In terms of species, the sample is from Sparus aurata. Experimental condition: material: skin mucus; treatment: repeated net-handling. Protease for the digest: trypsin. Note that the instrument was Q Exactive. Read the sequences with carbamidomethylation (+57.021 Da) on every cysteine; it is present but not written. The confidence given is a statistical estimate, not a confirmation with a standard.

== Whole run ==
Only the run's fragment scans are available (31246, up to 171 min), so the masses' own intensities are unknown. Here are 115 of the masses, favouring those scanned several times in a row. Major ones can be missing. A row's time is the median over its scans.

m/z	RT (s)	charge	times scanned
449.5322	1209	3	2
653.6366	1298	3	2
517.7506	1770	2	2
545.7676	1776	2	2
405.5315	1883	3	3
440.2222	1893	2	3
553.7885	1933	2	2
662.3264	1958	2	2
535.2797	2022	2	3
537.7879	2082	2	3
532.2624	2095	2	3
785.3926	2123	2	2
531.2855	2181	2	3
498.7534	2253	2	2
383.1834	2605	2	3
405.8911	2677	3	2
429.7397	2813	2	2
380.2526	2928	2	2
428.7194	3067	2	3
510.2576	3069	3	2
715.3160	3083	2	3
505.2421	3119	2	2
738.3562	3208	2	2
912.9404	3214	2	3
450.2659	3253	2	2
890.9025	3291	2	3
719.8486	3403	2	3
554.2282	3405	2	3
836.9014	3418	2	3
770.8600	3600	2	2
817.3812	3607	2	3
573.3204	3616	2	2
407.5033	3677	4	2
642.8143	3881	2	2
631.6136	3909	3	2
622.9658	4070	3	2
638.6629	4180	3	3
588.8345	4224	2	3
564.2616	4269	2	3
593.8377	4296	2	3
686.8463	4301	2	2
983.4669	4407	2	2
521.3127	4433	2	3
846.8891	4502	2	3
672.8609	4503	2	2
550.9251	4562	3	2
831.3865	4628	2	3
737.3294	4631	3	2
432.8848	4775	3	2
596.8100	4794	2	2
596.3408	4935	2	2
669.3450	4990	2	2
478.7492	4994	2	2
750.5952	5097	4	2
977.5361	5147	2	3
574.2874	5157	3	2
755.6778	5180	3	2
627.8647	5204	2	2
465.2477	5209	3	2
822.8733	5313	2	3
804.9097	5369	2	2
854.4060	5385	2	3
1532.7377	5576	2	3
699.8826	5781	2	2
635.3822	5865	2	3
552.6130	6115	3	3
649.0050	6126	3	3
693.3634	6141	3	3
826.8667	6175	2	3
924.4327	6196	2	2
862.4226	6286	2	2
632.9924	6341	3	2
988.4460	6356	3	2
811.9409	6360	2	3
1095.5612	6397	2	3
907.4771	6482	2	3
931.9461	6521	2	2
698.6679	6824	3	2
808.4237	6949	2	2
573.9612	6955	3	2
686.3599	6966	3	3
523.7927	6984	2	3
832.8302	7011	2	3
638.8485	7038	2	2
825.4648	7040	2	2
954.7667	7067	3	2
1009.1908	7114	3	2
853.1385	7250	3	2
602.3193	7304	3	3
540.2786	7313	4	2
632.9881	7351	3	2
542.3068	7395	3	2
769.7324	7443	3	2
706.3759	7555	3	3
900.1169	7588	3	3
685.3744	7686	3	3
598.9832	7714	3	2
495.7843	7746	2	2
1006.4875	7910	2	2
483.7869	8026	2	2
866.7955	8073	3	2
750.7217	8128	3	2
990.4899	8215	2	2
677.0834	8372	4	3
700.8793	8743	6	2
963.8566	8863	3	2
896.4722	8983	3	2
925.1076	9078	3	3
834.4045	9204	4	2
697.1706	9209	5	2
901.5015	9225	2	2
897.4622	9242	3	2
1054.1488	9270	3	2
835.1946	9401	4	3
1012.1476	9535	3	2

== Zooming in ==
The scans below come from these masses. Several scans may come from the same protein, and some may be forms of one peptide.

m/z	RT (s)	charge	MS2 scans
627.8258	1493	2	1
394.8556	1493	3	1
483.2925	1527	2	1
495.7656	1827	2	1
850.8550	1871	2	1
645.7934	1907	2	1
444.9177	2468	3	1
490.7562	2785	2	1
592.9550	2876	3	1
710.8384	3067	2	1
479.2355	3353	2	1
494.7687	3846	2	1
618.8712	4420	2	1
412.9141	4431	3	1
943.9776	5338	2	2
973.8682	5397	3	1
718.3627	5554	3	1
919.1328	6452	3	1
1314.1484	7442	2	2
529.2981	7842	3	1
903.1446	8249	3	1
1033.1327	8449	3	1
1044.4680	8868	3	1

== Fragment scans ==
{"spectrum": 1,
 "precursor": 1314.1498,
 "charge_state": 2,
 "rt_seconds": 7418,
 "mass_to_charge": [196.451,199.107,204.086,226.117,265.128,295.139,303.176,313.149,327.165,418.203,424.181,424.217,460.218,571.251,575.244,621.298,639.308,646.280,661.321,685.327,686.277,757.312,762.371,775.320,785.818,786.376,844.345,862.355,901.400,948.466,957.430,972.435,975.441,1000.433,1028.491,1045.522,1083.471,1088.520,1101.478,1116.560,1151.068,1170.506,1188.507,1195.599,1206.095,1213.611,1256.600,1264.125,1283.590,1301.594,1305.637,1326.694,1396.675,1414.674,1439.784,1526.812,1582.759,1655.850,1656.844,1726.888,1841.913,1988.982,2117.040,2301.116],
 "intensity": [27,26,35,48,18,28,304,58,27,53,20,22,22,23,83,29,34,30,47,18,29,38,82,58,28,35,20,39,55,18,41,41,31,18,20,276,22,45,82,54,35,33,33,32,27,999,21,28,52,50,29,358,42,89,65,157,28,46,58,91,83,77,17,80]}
Annotated peaks: 303.176 y3 +GAR, 418.203 y4 +D, 661.321 y7 +GSV, 762.371 y8 +T, 948.466 y10 +SV, 1045.522 y11 +P, 1116.560 y12 +A, 1213.611 y13 +P, 1326.694 y14 +L, 1439.784 y15 +I, 1526.812 y16 +S, 1655.850 y17 +E, 1726.888 y18 +A, 1841.913 y19 +D, 1988.982 y20 +F, 2117.040 y21 +Q, 2301.116 y23 +PS, 1151.068 y23²⁺, 199.107 b2 +TP, 327.165 b3 +Q, 424.217 b4 +P, 639.308 b6 +SQ, 786.376 b7 +F, 901.400 b8 +D, 972.435 b9 +A, 1101.478 b10 +E, 1188.507 b11 +S, 1301.594 b12 +I, 1414.674 b13 +L, 1582.759 b15 +PA, 1028.491 y11-NH3, 1195.599 y13-H2O, 1206.095 y24-H2O²⁺, 621.298 b6-H2O, 1083.471 b10-H2O, 1170.506 b11-H2O, 1283.590 b12-H2O, 1396.675 b13-H2O, 1305.637 parent-NH3²⁺, 226.117 internal-PQ, 295.139 internal-QPS-H2O, 313.149 internal-QPS, 460.218 internal-PSQF, 575.244 internal-PSQFD, 646.280 internal-PSQFDA, 685.327 internal-PQPSQF, 1656.844 y17 isotope
Peptide call: TPQPSQFDAESILPAPSVTGSVDGAR - 99%

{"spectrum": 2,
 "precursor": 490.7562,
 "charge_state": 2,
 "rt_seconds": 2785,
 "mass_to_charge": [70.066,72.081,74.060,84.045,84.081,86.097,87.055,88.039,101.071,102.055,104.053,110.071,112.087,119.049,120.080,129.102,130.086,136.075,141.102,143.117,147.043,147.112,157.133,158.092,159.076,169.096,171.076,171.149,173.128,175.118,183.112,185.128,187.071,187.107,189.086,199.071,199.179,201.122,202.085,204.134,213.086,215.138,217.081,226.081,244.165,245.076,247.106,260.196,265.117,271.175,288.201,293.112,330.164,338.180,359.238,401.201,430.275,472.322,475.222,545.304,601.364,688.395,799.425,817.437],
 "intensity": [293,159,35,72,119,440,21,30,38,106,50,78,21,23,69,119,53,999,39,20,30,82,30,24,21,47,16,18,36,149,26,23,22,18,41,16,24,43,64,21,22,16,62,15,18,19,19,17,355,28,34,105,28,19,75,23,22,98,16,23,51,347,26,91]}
Annotated peaks: 175.118 y1 +R, 288.201 y2 +I, 359.238 y3 +A, 472.322 y4 +L, 601.364 y5 +E, 688.395 y6 +S, 817.437 y7 +E, 293.112 b2 +YE, 158.092 y1-NH3, 271.175 y2-NH3, 799.425 y7-H2O, 265.117 a2, 157.133 internal-LA-CO, 185.128 internal-LA, 189.086 internal-ES-CO, 199.071 internal-ES-H2O, 217.081 internal-ES, 330.164 internal-SEL, 401.201 internal-SELA, 84.045 Imm-E-H2O, 86.097 Imm-L/I, 102.055 Imm-E, 112.087 Imm-R-NH3, 136.075 Imm-Y
Peptide call: YESELAIR - 99%

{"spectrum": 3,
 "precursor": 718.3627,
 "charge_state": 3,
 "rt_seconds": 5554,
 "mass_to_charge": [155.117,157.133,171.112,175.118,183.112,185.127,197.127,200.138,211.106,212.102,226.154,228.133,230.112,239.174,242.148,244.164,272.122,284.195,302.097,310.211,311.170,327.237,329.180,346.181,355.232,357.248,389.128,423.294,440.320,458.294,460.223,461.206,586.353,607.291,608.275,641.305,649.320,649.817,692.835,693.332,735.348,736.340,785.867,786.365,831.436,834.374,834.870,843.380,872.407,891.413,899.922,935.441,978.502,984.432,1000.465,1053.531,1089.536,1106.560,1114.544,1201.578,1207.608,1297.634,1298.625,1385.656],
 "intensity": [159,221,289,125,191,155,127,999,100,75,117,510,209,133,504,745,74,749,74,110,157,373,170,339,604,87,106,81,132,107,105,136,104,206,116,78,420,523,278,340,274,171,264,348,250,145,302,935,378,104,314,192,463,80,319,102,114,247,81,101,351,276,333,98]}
Annotated peaks: 175.118 y1 +R, 346.181 y3 +GN, 460.223 y4 +N, 607.291 y5 +F, 735.348 y6 +Q, 872.407 y7 +H, 1000.465 y8 +Q, 1297.634 y11 +PSI, 649.320 y11²⁺, 692.835 y12²⁺ +S, 785.867 y14²⁺ +GE, 843.380 y15²⁺ +N(deam), 899.922 y16²⁺ +I, 935.441 y17²⁺ +A, 171.112 b2 +LG, 284.195 b3 +L, 355.232 b4 +A, 834.374 y15-H2O²⁺, 834.870 y15-NH3²⁺, 891.413 y16-NH3²⁺, 327.237 a4, 157.133 internal-LA-CO, 185.127 internal-LA, 242.148 internal-IQ, 272.122 internal-SPS, 302.097 internal-N(deam)GE, 311.170 internal-SIQ-H2O, 329.180 internal-SIQ, 389.128 internal-N(deam)GES, 649.817 y11²⁺ isotope, 693.332 y12²⁺ isotope, 786.365 y14²⁺ isotope
Peptide call: LGLAIN(deam)GESPSIQHQFNGNR - 90%

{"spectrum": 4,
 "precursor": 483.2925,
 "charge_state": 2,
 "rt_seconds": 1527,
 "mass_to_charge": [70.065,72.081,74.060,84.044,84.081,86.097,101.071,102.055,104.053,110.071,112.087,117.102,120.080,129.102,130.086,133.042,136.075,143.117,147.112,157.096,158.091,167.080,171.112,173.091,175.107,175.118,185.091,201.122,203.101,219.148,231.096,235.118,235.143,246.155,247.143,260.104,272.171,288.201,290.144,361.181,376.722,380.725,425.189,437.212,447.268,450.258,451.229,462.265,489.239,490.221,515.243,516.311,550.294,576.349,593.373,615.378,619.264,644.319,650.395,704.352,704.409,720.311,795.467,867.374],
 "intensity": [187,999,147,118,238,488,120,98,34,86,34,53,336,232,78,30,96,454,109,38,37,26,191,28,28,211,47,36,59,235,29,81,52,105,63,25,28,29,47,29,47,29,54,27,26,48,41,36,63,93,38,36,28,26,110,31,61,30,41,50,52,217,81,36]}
Annotated peaks: 147.112 y1 +K, 593.373 y5, 795.467 y7 +TT, 171.112 b2 +AV, 129.102 y1-H2O, 130.086 y1-NH3, 576.349 y5-NH3, 143.117 a2, 175.107 internal-TT-CO, 185.091 internal-TT-H2O, 201.122 internal-VT, 203.101 internal-TT, 235.118 internal-PH, 437.212 internal-TTPH, 447.268 internal-PHIV, 70.065 Imm-P, 72.081 Imm-V, 74.060 Imm-T, 84.081 Imm-K-NH3, 86.097 Imm-L/I, 110.071 Imm-H
Peptide call: AVTTPHIVK - 90%

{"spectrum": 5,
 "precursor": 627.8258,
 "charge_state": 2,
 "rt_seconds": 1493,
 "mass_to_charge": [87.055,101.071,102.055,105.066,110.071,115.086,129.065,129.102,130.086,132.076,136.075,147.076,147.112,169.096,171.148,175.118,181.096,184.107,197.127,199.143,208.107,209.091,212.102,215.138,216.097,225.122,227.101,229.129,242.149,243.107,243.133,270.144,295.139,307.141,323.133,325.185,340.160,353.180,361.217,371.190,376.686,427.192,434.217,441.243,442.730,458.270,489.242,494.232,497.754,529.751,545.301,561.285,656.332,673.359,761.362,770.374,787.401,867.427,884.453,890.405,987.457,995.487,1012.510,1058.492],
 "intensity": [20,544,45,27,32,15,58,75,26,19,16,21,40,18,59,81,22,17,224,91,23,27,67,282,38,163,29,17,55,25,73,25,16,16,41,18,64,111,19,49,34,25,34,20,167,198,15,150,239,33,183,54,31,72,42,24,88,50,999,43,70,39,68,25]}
Annotated peaks: 175.118 y1 +R, 361.217 y3 +SV, 458.270 y4 +P, 545.301 y5 +S, 673.359 y6 +Q, 787.401 y7 +N, 884.453 y8 +P, 442.730 y8²⁺, 1012.510 y9 +Q, 243.133 b2 +EI, 371.190 b3 +Q, 441.243 y4-NH3, 656.332 y6-NH3, 770.374 y7-NH3, 867.427 y8-NH3, 434.217 y8-NH3²⁺, 995.487 y9-NH3, 497.754 y9-H2O²⁺, 225.122 b2-H2O, 353.180 b3-H2O, 102.055 a1, 215.138 a2, 184.107 internal-PN-CO, 212.102 internal-PN, 216.097 internal-QS, 242.149 internal-IQ, 243.107 internal-NQ, 340.160 internal-QPN, 427.192 internal-PNQS, 87.055 Imm-N, 101.071 Imm-Q
Peptide call: EIQPNQSPSVR - 99%
Probably co-isolated: VVAPEAEPESTK [z=2] - 147.112 y1, 199.143 b2, 561.285 y5, 761.362 y7, 890.405 y8, 987.457 y9, 1058.492 y10

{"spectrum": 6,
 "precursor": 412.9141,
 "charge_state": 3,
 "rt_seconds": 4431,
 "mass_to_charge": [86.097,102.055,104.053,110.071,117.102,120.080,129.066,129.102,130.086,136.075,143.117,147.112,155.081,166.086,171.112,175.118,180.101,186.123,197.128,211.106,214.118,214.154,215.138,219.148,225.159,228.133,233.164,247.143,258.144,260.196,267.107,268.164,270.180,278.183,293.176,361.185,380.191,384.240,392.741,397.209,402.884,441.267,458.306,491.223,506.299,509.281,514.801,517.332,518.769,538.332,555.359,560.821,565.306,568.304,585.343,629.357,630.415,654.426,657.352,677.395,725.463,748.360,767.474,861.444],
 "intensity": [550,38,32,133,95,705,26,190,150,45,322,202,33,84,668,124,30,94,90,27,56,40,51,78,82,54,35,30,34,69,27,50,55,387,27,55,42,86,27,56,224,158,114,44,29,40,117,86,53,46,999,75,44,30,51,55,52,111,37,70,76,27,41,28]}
Annotated peaks: 147.112 y1 +K, 260.196 y2 +I, 517.332 y5 +SGL, 630.415 y6 +I, 767.474 y7 +H, 384.240 y7²⁺, 228.133 b2 +VQ, 129.102 y1-H2O, 130.086 y1-NH3, 560.821 y10-NH3²⁺, 211.106 b2-NH3, 258.144 internal-ISG, 380.191 internal-IEH, 86.097 Imm-L/I, 102.055 Imm-E, 110.071 Imm-H
Peptide call: VQIEHISGLIK - 99%

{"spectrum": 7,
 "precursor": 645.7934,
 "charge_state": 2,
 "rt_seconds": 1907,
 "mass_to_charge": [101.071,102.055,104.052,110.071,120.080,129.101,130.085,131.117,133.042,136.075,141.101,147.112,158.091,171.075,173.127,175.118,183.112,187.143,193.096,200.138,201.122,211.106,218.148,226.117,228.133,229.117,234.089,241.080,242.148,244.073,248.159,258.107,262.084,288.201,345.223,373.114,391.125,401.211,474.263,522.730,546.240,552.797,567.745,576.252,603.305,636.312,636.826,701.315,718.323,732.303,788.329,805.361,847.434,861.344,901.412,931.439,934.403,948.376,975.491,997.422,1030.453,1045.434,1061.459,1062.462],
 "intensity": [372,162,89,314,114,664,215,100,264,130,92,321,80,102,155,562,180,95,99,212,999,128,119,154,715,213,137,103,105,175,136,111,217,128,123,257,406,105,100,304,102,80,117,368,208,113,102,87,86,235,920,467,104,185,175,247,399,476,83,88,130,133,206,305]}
Annotated peaks: 175.118 y1 +R, 345.223 y3 +AV, 474.263 y4 +E, 603.305 y5 +E, 718.323 y6 +D, 805.361 y7 +S, 934.403 y8 +E, 1062.462 y9 +Q, 229.117 b2 +DI, 158.091 y1-NH3, 788.329 y7-NH3, 1045.434 y9-NH3, 522.730 y9-H2O²⁺, 211.106 b2-H2O, 201.122 a2, 101.071 Imm-Q, 102.055 Imm-E
Peptide call: DIQESDEEAVR - 99%

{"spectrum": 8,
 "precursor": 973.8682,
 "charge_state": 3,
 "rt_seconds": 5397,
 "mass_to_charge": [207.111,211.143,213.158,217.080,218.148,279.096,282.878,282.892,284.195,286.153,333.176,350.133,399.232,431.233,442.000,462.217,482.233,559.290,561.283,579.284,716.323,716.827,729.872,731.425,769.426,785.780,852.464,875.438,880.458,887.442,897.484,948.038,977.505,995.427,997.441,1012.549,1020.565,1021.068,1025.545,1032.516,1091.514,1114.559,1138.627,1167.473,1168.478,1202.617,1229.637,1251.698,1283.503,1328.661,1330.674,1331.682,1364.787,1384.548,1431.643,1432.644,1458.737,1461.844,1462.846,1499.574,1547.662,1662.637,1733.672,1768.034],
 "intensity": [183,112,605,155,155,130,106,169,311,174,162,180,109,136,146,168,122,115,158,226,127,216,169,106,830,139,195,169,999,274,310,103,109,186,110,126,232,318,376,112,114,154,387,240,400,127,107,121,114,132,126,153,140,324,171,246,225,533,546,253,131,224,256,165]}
Annotated peaks: 431.233 y3 +QQR, 559.290 y4 +Q, 769.426 y6 +PL, 897.484 y7 +Q, 1025.545 y8 +Q, 1138.627 y9 +L, 1251.698 y10 +L, 1364.787 y11 +L, 1461.844 y12 +P, 731.425 y12²⁺, 1020.565 y17²⁺, 399.232 b3 +ELR, 880.458 b7, 977.505 b8 +P, 1202.617 b10 +PQ, 1330.674 b11 +Q, 1458.737 b12 +Q, 729.872 b12²⁺, 852.464 a7, 482.233 internal-PQQQ, 579.284 internal-PQQQP, 1021.068 y17²⁺ isotope, 1331.682 b11 isotope, 1462.846 y12 isotope
Peptide call: ELRPQQQPPQQQPLLLQQPLQQQR - 99%
Probably co-isolated: LVAYDTDGDGDFDVEDAK [z=2] - 213.158 b2, 218.148 y2, 284.195 b3, 333.176 y3, 462.217 y4, 561.283 y5, 995.427 y9, 1167.473 y11, 1384.548 b13

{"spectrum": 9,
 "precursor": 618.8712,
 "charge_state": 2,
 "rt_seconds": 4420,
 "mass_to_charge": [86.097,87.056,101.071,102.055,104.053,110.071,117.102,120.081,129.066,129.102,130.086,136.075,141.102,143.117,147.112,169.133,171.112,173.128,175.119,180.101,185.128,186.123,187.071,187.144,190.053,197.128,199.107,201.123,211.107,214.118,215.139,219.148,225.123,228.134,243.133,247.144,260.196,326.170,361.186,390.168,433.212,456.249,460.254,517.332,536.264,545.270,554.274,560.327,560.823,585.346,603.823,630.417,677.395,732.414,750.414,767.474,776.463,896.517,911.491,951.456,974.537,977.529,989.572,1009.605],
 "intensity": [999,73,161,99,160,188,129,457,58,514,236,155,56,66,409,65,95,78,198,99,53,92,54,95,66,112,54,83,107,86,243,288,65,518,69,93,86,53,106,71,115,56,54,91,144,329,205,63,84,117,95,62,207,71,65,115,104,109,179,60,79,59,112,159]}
Same neutral mass as scan 6, at another charge and at about the same time. Recurring here: that scan's b2, y1, y2, y5, y6 and y7.
Annotated peaks: 147.112 y1 +K, 260.196 y2 +I, 517.332 y5 +SGL, 630.417 y6 +I, 767.474 y7 +H, 896.517 y8 +E, 1009.605 y9 +I, 228.134 b2 +VQ, 977.529 b9, 129.102 y1-H2O, 130.086 y1-NH3, 560.327 y10-H2O²⁺, 560.823 y10-NH3²⁺, 211.107 b2-NH3, 86.097 Imm-L/I, 101.071 Imm-Q, 102.055 Imm-E, 110.071 Imm-H
Peptide call: VQIEHISGLIK - 99%

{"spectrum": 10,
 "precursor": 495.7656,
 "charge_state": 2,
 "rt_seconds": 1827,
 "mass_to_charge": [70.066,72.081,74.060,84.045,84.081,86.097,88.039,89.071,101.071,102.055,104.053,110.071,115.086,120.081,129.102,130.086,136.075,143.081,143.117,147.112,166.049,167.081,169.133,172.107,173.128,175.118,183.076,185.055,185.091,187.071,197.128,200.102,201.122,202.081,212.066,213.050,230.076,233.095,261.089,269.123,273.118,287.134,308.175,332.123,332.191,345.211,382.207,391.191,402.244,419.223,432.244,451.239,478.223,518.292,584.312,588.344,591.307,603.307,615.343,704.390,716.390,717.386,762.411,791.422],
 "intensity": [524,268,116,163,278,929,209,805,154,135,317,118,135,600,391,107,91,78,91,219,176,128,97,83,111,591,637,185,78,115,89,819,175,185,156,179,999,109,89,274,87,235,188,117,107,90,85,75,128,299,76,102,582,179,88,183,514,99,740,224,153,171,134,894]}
Annotated peaks: 175.118 y1 +R, 391.191 y3 +TD, 478.223 y4 +S, 591.307 y5 +I, 704.390 y6 +L, 791.422 y7 +S, 200.102 b2 +AQ, 287.134 b3 +S, 273.118 y2-NH3, 451.239 y8-H2O²⁺, 183.076 b2-NH3, 269.123 b3-H2O, 382.207 b4-H2O, 172.107 a2, 74.060 Imm-T, 84.045 Imm-Q-NH3, 86.097 Imm-L/I, 88.039 Imm-D, 101.071 Imm-Q
Peptide call: AQSLISTDR - 99%
Probably co-isolated: DNFPVSGQK [z=2] - 147.112 y1, 230.076 b2, 332.191 y3, 419.223 y4, 518.292 y5, 615.343 y6, 762.411 y7

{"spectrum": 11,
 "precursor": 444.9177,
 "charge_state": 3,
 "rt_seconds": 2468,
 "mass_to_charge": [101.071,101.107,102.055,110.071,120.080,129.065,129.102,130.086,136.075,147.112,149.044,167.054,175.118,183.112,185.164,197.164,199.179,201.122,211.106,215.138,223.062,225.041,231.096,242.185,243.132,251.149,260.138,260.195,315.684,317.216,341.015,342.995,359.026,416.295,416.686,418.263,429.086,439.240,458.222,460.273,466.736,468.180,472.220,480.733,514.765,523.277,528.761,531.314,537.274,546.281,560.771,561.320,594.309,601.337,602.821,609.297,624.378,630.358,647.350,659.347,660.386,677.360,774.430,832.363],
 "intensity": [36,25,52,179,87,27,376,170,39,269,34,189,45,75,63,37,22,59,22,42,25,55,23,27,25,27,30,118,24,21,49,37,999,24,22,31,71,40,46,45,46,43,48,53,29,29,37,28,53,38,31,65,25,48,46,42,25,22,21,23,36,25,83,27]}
Annotated peaks: 147.112 y1 +K, 260.195 y2 +L, 624.378 y5 +NHL, 546.281 y9²⁺, 602.821 y10²⁺ +L, 242.185 b2 +KL, 480.733 b8²⁺, 537.274 b9²⁺ +L, 129.102 y1-H2O, 130.086 y1-NH3, 594.309 y10-NH3²⁺, 472.220 b8-NH3²⁺, 528.761 b9-NH3²⁺, 101.107 a1, 439.240 parent-NH3³⁺, 468.180 internal-ESNH, 102.055 Imm-E, 110.071 Imm-H
Peptide call: KLESNHNHLLK - 99%

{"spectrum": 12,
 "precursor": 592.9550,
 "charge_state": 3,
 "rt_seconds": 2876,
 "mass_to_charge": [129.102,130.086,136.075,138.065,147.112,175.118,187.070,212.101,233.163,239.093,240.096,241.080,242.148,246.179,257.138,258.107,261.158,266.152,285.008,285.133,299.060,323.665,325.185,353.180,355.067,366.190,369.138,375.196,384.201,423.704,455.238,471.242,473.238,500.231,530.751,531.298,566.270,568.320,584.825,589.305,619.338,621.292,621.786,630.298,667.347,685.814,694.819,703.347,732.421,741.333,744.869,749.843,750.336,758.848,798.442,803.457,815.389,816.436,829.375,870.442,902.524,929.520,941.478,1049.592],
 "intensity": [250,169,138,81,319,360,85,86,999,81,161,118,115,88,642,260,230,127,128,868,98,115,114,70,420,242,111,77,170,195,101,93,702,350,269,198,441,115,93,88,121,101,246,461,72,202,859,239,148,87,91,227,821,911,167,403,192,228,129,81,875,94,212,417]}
Annotated peaks: 175.118 y1 +R, 375.196 y3 +AE, 531.298 y4 +R, 266.152 y4²⁺, 323.665 y5²⁺ +D, 423.704 y7²⁺ +AE, 473.238 y8²⁺ +V, 530.751 y9²⁺ +D, 566.270 y10²⁺ +A, 630.298 y11²⁺ +Q, 694.819 y12²⁺ +E, 758.848 y13²⁺ +Q, 815.389 y14²⁺ +L, 261.158 b2 +FL, 829.375 y7-NH3, 621.292 y11-H2O²⁺, 621.786 y11-NH3²⁺, 685.814 y12-H2O²⁺, 749.843 y13-H2O²⁺, 750.336 y13-NH3²⁺, 233.163 a2, 187.070 internal-AD, 240.096 internal-QE-H2O, 242.148 internal-LQ, 258.107 internal-QE
Peptide call: FLQEQADVAEDRAER - 99%
Probably co-isolated: HFVALSTNAVK [z=2] - 147.112 y1, 246.179 y2, 285.133 b2, 384.201 b3, 455.238 b4, 568.320 b5, 619.338 y6, 732.421 y7, 803.457 y8, 870.442 b8, 902.524 y9, 941.478 b9, 1049.592 y10

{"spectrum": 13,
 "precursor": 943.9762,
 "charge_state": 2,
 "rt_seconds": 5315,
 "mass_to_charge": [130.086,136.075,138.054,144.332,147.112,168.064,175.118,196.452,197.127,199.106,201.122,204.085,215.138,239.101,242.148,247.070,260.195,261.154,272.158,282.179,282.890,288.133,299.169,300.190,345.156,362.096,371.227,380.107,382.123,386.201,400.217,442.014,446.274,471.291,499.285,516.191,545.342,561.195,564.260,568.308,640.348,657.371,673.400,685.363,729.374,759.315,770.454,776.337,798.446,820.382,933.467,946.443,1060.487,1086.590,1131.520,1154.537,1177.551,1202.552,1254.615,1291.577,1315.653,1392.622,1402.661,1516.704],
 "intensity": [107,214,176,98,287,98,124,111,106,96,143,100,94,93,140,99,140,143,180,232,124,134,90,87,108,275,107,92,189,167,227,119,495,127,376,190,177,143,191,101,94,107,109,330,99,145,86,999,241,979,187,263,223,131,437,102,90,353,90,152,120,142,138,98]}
Annotated peaks: 147.112 y1 +K, 261.154 y2 +N, 564.260 y5 +STD, 776.337 y7 +PD, 946.443 y9 +GL, 1060.487 y10 +N, 1131.520 y11 +A, 1202.552 y12 +A, 1315.653 y13 +L, 1402.661 y14 +S, 1516.704 y15 +N, 300.190 b3 +VSL, 371.227 b4 +A, 130.086 y1-NH3, 759.315 y7-NH3, 282.179 b3-H2O, 272.158 internal-SLA, 299.169 internal-LAN, 386.201 internal-SLAN, 516.191 internal-PDSTD
Peptide call: VSLANSLAANGLPDSTDNK - 99%

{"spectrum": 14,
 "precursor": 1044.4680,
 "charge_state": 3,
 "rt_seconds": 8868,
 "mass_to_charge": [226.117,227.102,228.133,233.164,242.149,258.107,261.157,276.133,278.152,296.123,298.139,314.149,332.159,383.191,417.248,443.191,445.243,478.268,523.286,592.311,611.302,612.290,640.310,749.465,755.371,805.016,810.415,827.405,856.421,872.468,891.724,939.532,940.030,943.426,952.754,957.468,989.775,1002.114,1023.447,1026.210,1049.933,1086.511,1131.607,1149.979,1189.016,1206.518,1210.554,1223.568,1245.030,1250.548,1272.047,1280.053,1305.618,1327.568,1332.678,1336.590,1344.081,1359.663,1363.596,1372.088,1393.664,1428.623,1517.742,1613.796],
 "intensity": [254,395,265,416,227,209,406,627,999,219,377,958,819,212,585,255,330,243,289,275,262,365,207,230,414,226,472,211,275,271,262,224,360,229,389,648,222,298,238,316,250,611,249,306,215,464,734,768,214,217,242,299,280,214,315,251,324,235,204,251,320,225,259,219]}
Annotated peaks: none made
Peptide call: unidentified

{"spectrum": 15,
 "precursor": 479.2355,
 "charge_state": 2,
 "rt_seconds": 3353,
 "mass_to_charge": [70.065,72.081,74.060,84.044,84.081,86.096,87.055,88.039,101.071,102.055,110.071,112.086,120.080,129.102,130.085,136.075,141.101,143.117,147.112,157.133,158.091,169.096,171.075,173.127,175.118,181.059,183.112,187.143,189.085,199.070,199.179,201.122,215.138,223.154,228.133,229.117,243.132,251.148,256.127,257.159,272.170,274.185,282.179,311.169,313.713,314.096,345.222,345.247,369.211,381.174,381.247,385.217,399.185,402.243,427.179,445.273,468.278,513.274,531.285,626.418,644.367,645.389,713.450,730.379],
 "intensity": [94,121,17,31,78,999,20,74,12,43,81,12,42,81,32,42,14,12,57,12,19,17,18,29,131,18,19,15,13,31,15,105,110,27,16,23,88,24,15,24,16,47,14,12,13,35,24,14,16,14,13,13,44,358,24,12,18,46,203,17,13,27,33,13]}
Annotated peaks: 175.118 y1 +R, 274.185 y2 +V, 345.222 y3 +A, 402.243 y4 +G, 531.285 y5 +E, 644.367 y6 +L, 199.070 b2 +(pyro)-QS, 314.096 b3 +D, 427.179 b4 +L, 158.091 y1-NH3, 257.159 y2-NH3, 385.217 y4-NH3, 513.274 y5-H2O, 181.059 b2-H2O, 84.044 a1, 171.075 a2, 399.185 a4, 201.122 internal-DL-CO, 215.138 internal-LE-CO, 228.133 internal-GAV, 229.117 internal-DL, 243.132 internal-LE, 72.081 Imm-V, 86.096 Imm-L/I, 88.039 Imm-D, 101.071 Imm-Q, 102.055 Imm-E, 112.086 Imm-R-NH3
Peptide call: (pyro)-QSDLEGAVR - 99%

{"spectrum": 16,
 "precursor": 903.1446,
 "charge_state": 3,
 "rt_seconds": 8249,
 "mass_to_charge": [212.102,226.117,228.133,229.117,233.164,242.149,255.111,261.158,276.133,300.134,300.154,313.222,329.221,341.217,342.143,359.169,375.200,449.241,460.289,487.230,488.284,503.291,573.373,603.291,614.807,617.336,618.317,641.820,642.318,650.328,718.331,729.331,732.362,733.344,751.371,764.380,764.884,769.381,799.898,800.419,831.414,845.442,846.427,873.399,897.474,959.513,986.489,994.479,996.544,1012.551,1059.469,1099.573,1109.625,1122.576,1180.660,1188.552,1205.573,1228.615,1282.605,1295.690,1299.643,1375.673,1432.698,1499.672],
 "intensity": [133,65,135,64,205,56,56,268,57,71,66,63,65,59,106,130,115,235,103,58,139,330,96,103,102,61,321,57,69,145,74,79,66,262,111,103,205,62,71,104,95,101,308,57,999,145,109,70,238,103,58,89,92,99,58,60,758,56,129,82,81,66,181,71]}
Annotated peaks: 800.419 y7, 897.474 y8 +P, 449.241 y8²⁺, 996.544 y9 +V, 1109.625 y10 +I, 1180.660 y11 +A, 1295.690 y12 +D, 873.399 b9, 986.489 b10 +L, 1099.573 b11 +L, 1228.615 b12 +E, 614.807 b12²⁺, 1299.643 b13 +A, 650.328 b13²⁺, 764.380 b15²⁺ +LD, 799.898 b16²⁺ +A, 300.154 y5-NH3²⁺, 1282.605 b13-NH3, 641.820 b13-NH3²⁺, 642.318 b13-NH3²⁺ isotope
Peptide call: KEGNANGTTLLEALDAIVPPSRPTDK - 90%

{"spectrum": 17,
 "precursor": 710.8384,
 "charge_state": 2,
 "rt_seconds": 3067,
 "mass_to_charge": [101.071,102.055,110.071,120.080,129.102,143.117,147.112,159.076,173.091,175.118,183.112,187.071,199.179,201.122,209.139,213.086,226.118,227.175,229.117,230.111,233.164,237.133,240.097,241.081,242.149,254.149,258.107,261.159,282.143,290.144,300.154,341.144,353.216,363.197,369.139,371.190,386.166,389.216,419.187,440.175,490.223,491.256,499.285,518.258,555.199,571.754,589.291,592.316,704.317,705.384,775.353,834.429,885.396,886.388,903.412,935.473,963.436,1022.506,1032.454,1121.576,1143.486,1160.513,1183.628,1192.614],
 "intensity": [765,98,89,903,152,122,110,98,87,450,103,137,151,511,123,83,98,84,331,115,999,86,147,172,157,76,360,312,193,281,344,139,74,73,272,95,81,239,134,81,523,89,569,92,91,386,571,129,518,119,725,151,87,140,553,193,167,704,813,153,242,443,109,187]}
Annotated peaks: 175.118 y1 +R, 290.144 y2 +D, 419.187 y3 +E, 490.223 y4 +A, 589.291 y5 +V, 704.317 y6 +D, 775.353 y7 +A, 903.412 y8 +Q, 1032.454 y9 +E, 1160.513 y10 +Q, 261.159 b2 +FL, 389.216 b3 +Q, 518.258 b4 +E, 885.396 y8-H2O, 886.388 y8-NH3, 1143.486 y10-NH3, 571.754 y10-H2O²⁺, 233.164 a2, 159.076 internal-AD-CO, 187.071 internal-AD, 230.111 internal-QE-CO, 240.097 internal-QE-H2O, 242.149 internal-LQ, 258.107 internal-QE, 282.143 internal-VAE-H2O, 300.154 internal-VAE, 371.190 internal-LQE, 386.166 internal-QEQ, 101.071 Imm-Q, 102.055 Imm-E, 120.080 Imm-F
Peptide call: FLQEQADVAEDR - 99%

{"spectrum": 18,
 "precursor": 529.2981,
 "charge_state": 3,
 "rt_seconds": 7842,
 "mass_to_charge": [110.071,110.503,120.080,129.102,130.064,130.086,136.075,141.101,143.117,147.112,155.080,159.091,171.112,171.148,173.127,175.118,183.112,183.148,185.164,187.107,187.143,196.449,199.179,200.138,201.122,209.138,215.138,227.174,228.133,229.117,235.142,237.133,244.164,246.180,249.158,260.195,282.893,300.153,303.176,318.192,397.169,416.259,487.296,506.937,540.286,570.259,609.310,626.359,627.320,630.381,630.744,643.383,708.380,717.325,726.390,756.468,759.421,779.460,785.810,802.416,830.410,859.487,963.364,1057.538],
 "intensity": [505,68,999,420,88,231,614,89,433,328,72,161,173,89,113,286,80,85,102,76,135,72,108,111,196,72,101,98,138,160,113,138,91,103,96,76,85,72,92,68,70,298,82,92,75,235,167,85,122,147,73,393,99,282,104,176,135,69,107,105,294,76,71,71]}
Annotated peaks: 175.118 y1 +R, 303.176 y2 +Q, 416.259 y3 +I, 643.383 y5 +NI, 756.468 y6 +L, 570.259 b5, 717.325 b6 +F, 830.410 b7 +L, 1057.538 b9 +LN, 626.359 y5-NH3, 802.416 a7, 120.080 Imm-F
Peptide call: SRNPDFLLNIIQR - 99%

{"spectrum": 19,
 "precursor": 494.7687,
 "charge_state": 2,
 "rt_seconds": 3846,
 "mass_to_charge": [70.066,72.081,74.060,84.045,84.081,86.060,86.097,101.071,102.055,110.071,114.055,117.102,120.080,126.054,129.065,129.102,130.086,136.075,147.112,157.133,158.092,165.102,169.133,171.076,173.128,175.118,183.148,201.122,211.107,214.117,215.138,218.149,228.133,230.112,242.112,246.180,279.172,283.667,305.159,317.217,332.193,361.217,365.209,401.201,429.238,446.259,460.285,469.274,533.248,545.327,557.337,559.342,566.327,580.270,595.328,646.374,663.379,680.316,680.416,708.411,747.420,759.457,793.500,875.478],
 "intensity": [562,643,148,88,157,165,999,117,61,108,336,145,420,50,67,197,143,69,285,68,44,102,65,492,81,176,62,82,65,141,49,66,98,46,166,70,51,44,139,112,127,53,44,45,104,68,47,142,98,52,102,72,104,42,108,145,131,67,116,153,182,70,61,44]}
Annotated peaks: 147.112 y1 +K, 246.180 y2 +V, 317.217 y3 +A, 446.259 y4 +E, 559.342 y5 +L, 646.374 y6 +S, 747.420 y7 +T, 875.478 y9 +GA, 114.055 b1 +(ac)-A, 171.076 b2 +G, 242.112 b3 +A, 129.102 y1-H2O, 130.086 y1-NH3, 365.209 y7-H2O²⁺, 86.060 a1, 214.117 a3, 101.071 internal-GA-CO, 129.065 internal-GA, 173.128 internal-SL-CO, 201.122 internal-SL, 230.112 internal-GAT, 401.201 internal-SLEA, 72.081 Imm-V, 74.060 Imm-T, 84.045 Imm-E-H2O, 84.081 Imm-K-NH3, 86.097 Imm-L/I, 102.055 Imm-E
Peptide call: (ac)-AGATSLEAVK - 99%

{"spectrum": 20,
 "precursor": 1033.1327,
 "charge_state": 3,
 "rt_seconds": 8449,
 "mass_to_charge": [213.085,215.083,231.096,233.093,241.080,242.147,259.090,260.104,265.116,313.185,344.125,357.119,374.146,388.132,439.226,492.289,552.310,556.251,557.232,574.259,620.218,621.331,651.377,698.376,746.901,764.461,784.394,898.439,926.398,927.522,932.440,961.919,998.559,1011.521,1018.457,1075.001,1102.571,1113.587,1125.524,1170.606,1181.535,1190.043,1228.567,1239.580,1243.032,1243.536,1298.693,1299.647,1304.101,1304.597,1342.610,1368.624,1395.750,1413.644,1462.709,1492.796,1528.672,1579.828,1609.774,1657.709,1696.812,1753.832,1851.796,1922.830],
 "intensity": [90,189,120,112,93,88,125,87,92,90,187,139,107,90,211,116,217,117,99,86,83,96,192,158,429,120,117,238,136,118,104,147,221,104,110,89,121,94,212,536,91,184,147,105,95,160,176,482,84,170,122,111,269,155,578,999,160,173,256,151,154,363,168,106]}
Annotated peaks: 492.289 y4, 621.331 y5 +E, 784.394 y6 +Y, 898.439 y7 +N, 1011.521 y8 +I, 1228.567 y10 +GC, 1342.610 y11 +N, 1413.644 y12 +A, 1528.672 y13 +D, 1657.709 y14 +E, 1851.796 y16 +GH, 926.398 y16²⁺, 1922.830 y17 +A, 961.919 y17²⁺, 1018.457 y18²⁺ +L, 1075.001 y19²⁺ +L, 1125.524 y20²⁺ +T, 1190.043 y21²⁺ +E, 1239.580 y22²⁺ +V, 1304.101 y23²⁺ +E, 1368.624 y24²⁺ +E, 233.093 b2 +MT, 620.218 b5 +EEE, 1181.535 y21-NH3²⁺, 215.083 b2-H2O, 344.125 b3-H2O, 242.147 internal-LAG, 388.132 internal-EEE, 1304.597 y23²⁺ isotope
Peptide call: MTEEEVETLLAGHEDANGCINYEAFVR - 99%
Probably co-isolated: ALQGSFYEGDAYIVLYTR [z=2] - 313.185 b3, 439.226 y3, 552.310 y4, 651.377 y5, 764.461 y6, 927.522 y7, 998.559 y8, 1113.587 y9, 1170.606 y10, 1299.647 y11, 1462.709 y12, 1609.774 y13, 1696.812 y14, 1753.832 y15

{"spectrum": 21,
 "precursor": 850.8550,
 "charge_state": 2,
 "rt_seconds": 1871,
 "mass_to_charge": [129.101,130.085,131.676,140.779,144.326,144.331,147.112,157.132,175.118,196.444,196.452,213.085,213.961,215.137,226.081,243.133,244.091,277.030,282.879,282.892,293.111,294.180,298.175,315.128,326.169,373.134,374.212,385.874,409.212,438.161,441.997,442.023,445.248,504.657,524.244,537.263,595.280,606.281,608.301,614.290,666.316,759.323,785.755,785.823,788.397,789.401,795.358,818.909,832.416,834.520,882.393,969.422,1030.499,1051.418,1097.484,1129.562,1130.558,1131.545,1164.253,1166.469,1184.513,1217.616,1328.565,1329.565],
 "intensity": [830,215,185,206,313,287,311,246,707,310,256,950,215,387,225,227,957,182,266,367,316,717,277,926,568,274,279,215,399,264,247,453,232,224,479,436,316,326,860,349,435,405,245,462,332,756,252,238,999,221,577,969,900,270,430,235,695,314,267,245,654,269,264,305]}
Annotated peaks: 175.118 y1 +R, 409.212 y3 +FS, 524.244 y4 +D, 595.280 y5 +A, 666.316 y6 +A, 795.358 y7 +E, 882.393 y8 +S, 969.422 y9 +S, 1097.484 y10 +Q, 1184.513 y11 +S, 1328.565 y13 +GS, 244.091 b3 +AGD, 373.134 b4 +E, 226.081 b3-H2O, 1329.565 y13 isotope
Peptide call: AGDEGSSQSSEAADFSR - 99%

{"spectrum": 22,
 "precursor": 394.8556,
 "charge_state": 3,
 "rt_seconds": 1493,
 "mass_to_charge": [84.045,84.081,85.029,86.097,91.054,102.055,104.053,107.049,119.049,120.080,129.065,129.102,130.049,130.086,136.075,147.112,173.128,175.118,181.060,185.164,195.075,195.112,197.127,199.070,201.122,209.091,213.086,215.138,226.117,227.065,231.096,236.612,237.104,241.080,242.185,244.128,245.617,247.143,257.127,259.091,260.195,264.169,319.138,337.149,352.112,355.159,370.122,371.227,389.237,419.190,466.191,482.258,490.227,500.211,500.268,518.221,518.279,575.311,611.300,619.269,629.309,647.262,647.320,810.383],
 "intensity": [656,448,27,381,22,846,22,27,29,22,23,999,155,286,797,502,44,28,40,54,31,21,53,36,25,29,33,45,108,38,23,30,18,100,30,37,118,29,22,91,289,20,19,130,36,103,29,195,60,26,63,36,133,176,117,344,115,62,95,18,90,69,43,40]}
Annotated peaks: 147.112 y1 +K, 260.195 y2 +I, 389.237 y3 +E, 518.279 y4 +E, 647.320 y5 +E, 810.383 y6 +Y, 129.102 y1-H2O, 130.086 y1-NH3, 242.185 y2-H2O, 371.227 y3-H2O, 500.268 y4-H2O, 629.309 y5-H2O, 227.065 b2-H2O, 355.159 b3-H2O, 518.221 b4-H2O, 647.262 b5-H2O, 102.055 a1, 231.096 internal-EE-CO, 241.080 internal-EE-H2O, 244.128 internal-DK, 259.091 internal-EE, 84.045 Imm-E-H2O, 84.081 Imm-K-NH3, 86.097 Imm-L/I, 136.075 Imm-Y
Peptide call: EDKYEEEIK - 99%

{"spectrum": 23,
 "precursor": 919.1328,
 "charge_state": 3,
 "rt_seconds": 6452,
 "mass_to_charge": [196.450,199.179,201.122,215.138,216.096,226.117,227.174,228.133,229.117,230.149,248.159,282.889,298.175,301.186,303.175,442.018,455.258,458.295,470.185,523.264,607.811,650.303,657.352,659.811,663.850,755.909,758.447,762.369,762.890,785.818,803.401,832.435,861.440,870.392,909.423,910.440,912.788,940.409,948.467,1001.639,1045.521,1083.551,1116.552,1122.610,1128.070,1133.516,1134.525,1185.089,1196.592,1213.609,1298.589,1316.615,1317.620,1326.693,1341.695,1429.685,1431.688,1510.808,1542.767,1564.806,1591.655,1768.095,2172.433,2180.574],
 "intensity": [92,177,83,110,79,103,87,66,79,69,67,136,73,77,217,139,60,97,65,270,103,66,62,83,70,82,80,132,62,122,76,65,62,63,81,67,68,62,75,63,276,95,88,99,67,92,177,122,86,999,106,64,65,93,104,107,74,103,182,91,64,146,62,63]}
Against scan 1, the neutral mass is about 128.09 Da heavier. The peaks in common include that scan's y3, y8, y10, y11, y12, y13 and y14. Moved by the same mass: that scan's b3 to 455.258 (b4 here), b11 to 1316.615 (b12 here), b12 to 1429.685 (b13 here), b13 to 1542.767 (b14 here).
Annotated peaks: 303.175 y3 +GAR, 762.369 y8, 861.440 y9 +V, 948.467 y10 +S, 1045.521 y11 +P, 523.264 y11²⁺, 1116.552 y12 +A, 1213.609 y13 +P, 1326.693 y14 +L, 663.850 y14²⁺, 230.149 b2 +KT, 455.258 b4 +PQ, 228.133 b4²⁺, 1316.615 b12, 1429.685 b13 +I, 1542.767 b14 +L, 1196.592 y13-NH3, 1298.589 b12-H2O, 762.890 b14-H2O²⁺, 199.179 internal-IL-CO, 201.122 internal-SI, 216.096 internal-SQ, 226.117 internal-PQ, 227.174 internal-IL, 1317.620 b12 isotope
Peptide call: KTPQPSQFDAESILPAPSVTGSVDGAR - 90%

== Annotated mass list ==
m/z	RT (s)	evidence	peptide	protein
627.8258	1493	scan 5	EIQPNQSPSVR	IL16
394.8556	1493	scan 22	EDKYEEEIK	TPM1
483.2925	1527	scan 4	AVTTPHIVK	NUDT5
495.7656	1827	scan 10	AQSLISTDR	PSMD11
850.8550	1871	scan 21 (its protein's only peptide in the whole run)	AGDEGSSQSSEAADFSR	RAD54L2 (rests on one peptide)
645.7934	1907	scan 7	DIQESDEEAVR	a variant or close relative of PSMD11
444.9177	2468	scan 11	KLESNHNHLLK	CAVIN2
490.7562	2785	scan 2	YESELAIR	Keratin 18a, tandem duplicate 1 (A0A671U6B7) (or a close relative)
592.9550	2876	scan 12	FLQEQADVAEDRAER	TPM1
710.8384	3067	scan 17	FLQEQADVAEDR	TPM1
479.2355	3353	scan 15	(pyro)-QSDLEGAVR	CAVIN2
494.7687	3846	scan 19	(ac)-AGATSLEAVK	TPM1
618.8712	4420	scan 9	VQIEHISGLIK	PSMD11
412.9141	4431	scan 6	VQIEHISGLIK	PSMD11
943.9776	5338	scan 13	VSLANSLAANGLPDSTDNK	ppp4r2b
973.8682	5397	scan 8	ELRPQQQPPQQQPLLLQQPLQQQR	ZC3H13
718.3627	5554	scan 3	LGLAIN(deam)GESPSIQHQFNGNR	CAVIN2
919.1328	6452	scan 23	KTPQPSQFDAESILPAPSVTGSVDGAR	CAVIN2
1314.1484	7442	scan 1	TPQPSQFDAESILPAPSVTGSVDGAR	CAVIN2
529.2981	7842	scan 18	SRNPDFLLNIIQR	INTS1
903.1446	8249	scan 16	KEGNANGTTLLEALDAIVPPSRPTDK	Elongation factor 1-alpha (A0A671YVJ2)
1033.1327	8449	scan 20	MTEEEVETLLAGHEDANGCINYEAFVR	EF-hand domain-containing protein (A0A671X1Q3)
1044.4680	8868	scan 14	no label	-

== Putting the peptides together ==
- Scans 1, 3, 11, 15 and 23: 5 peptides of Caveolae associated protein 2a (CAVIN2, A0A671W2Q9). These scans cover residues 108-116, 166-176, 202-228 and 403-422 of its 503 residues.
- Scans 6, 7, 9 and 10: 3 peptides of Proteasome 26S subunit, non-ATPase 11b (PSMD11, A0A671XNT5) or of its close relatives.
- Scans 12, 17, 19 and 22: 4 peptides of Tropomyosin 1 (TPM1, A0A671XSG1). These scans cover residues 2-11, 16-30 and 182-190 of its 248 residues.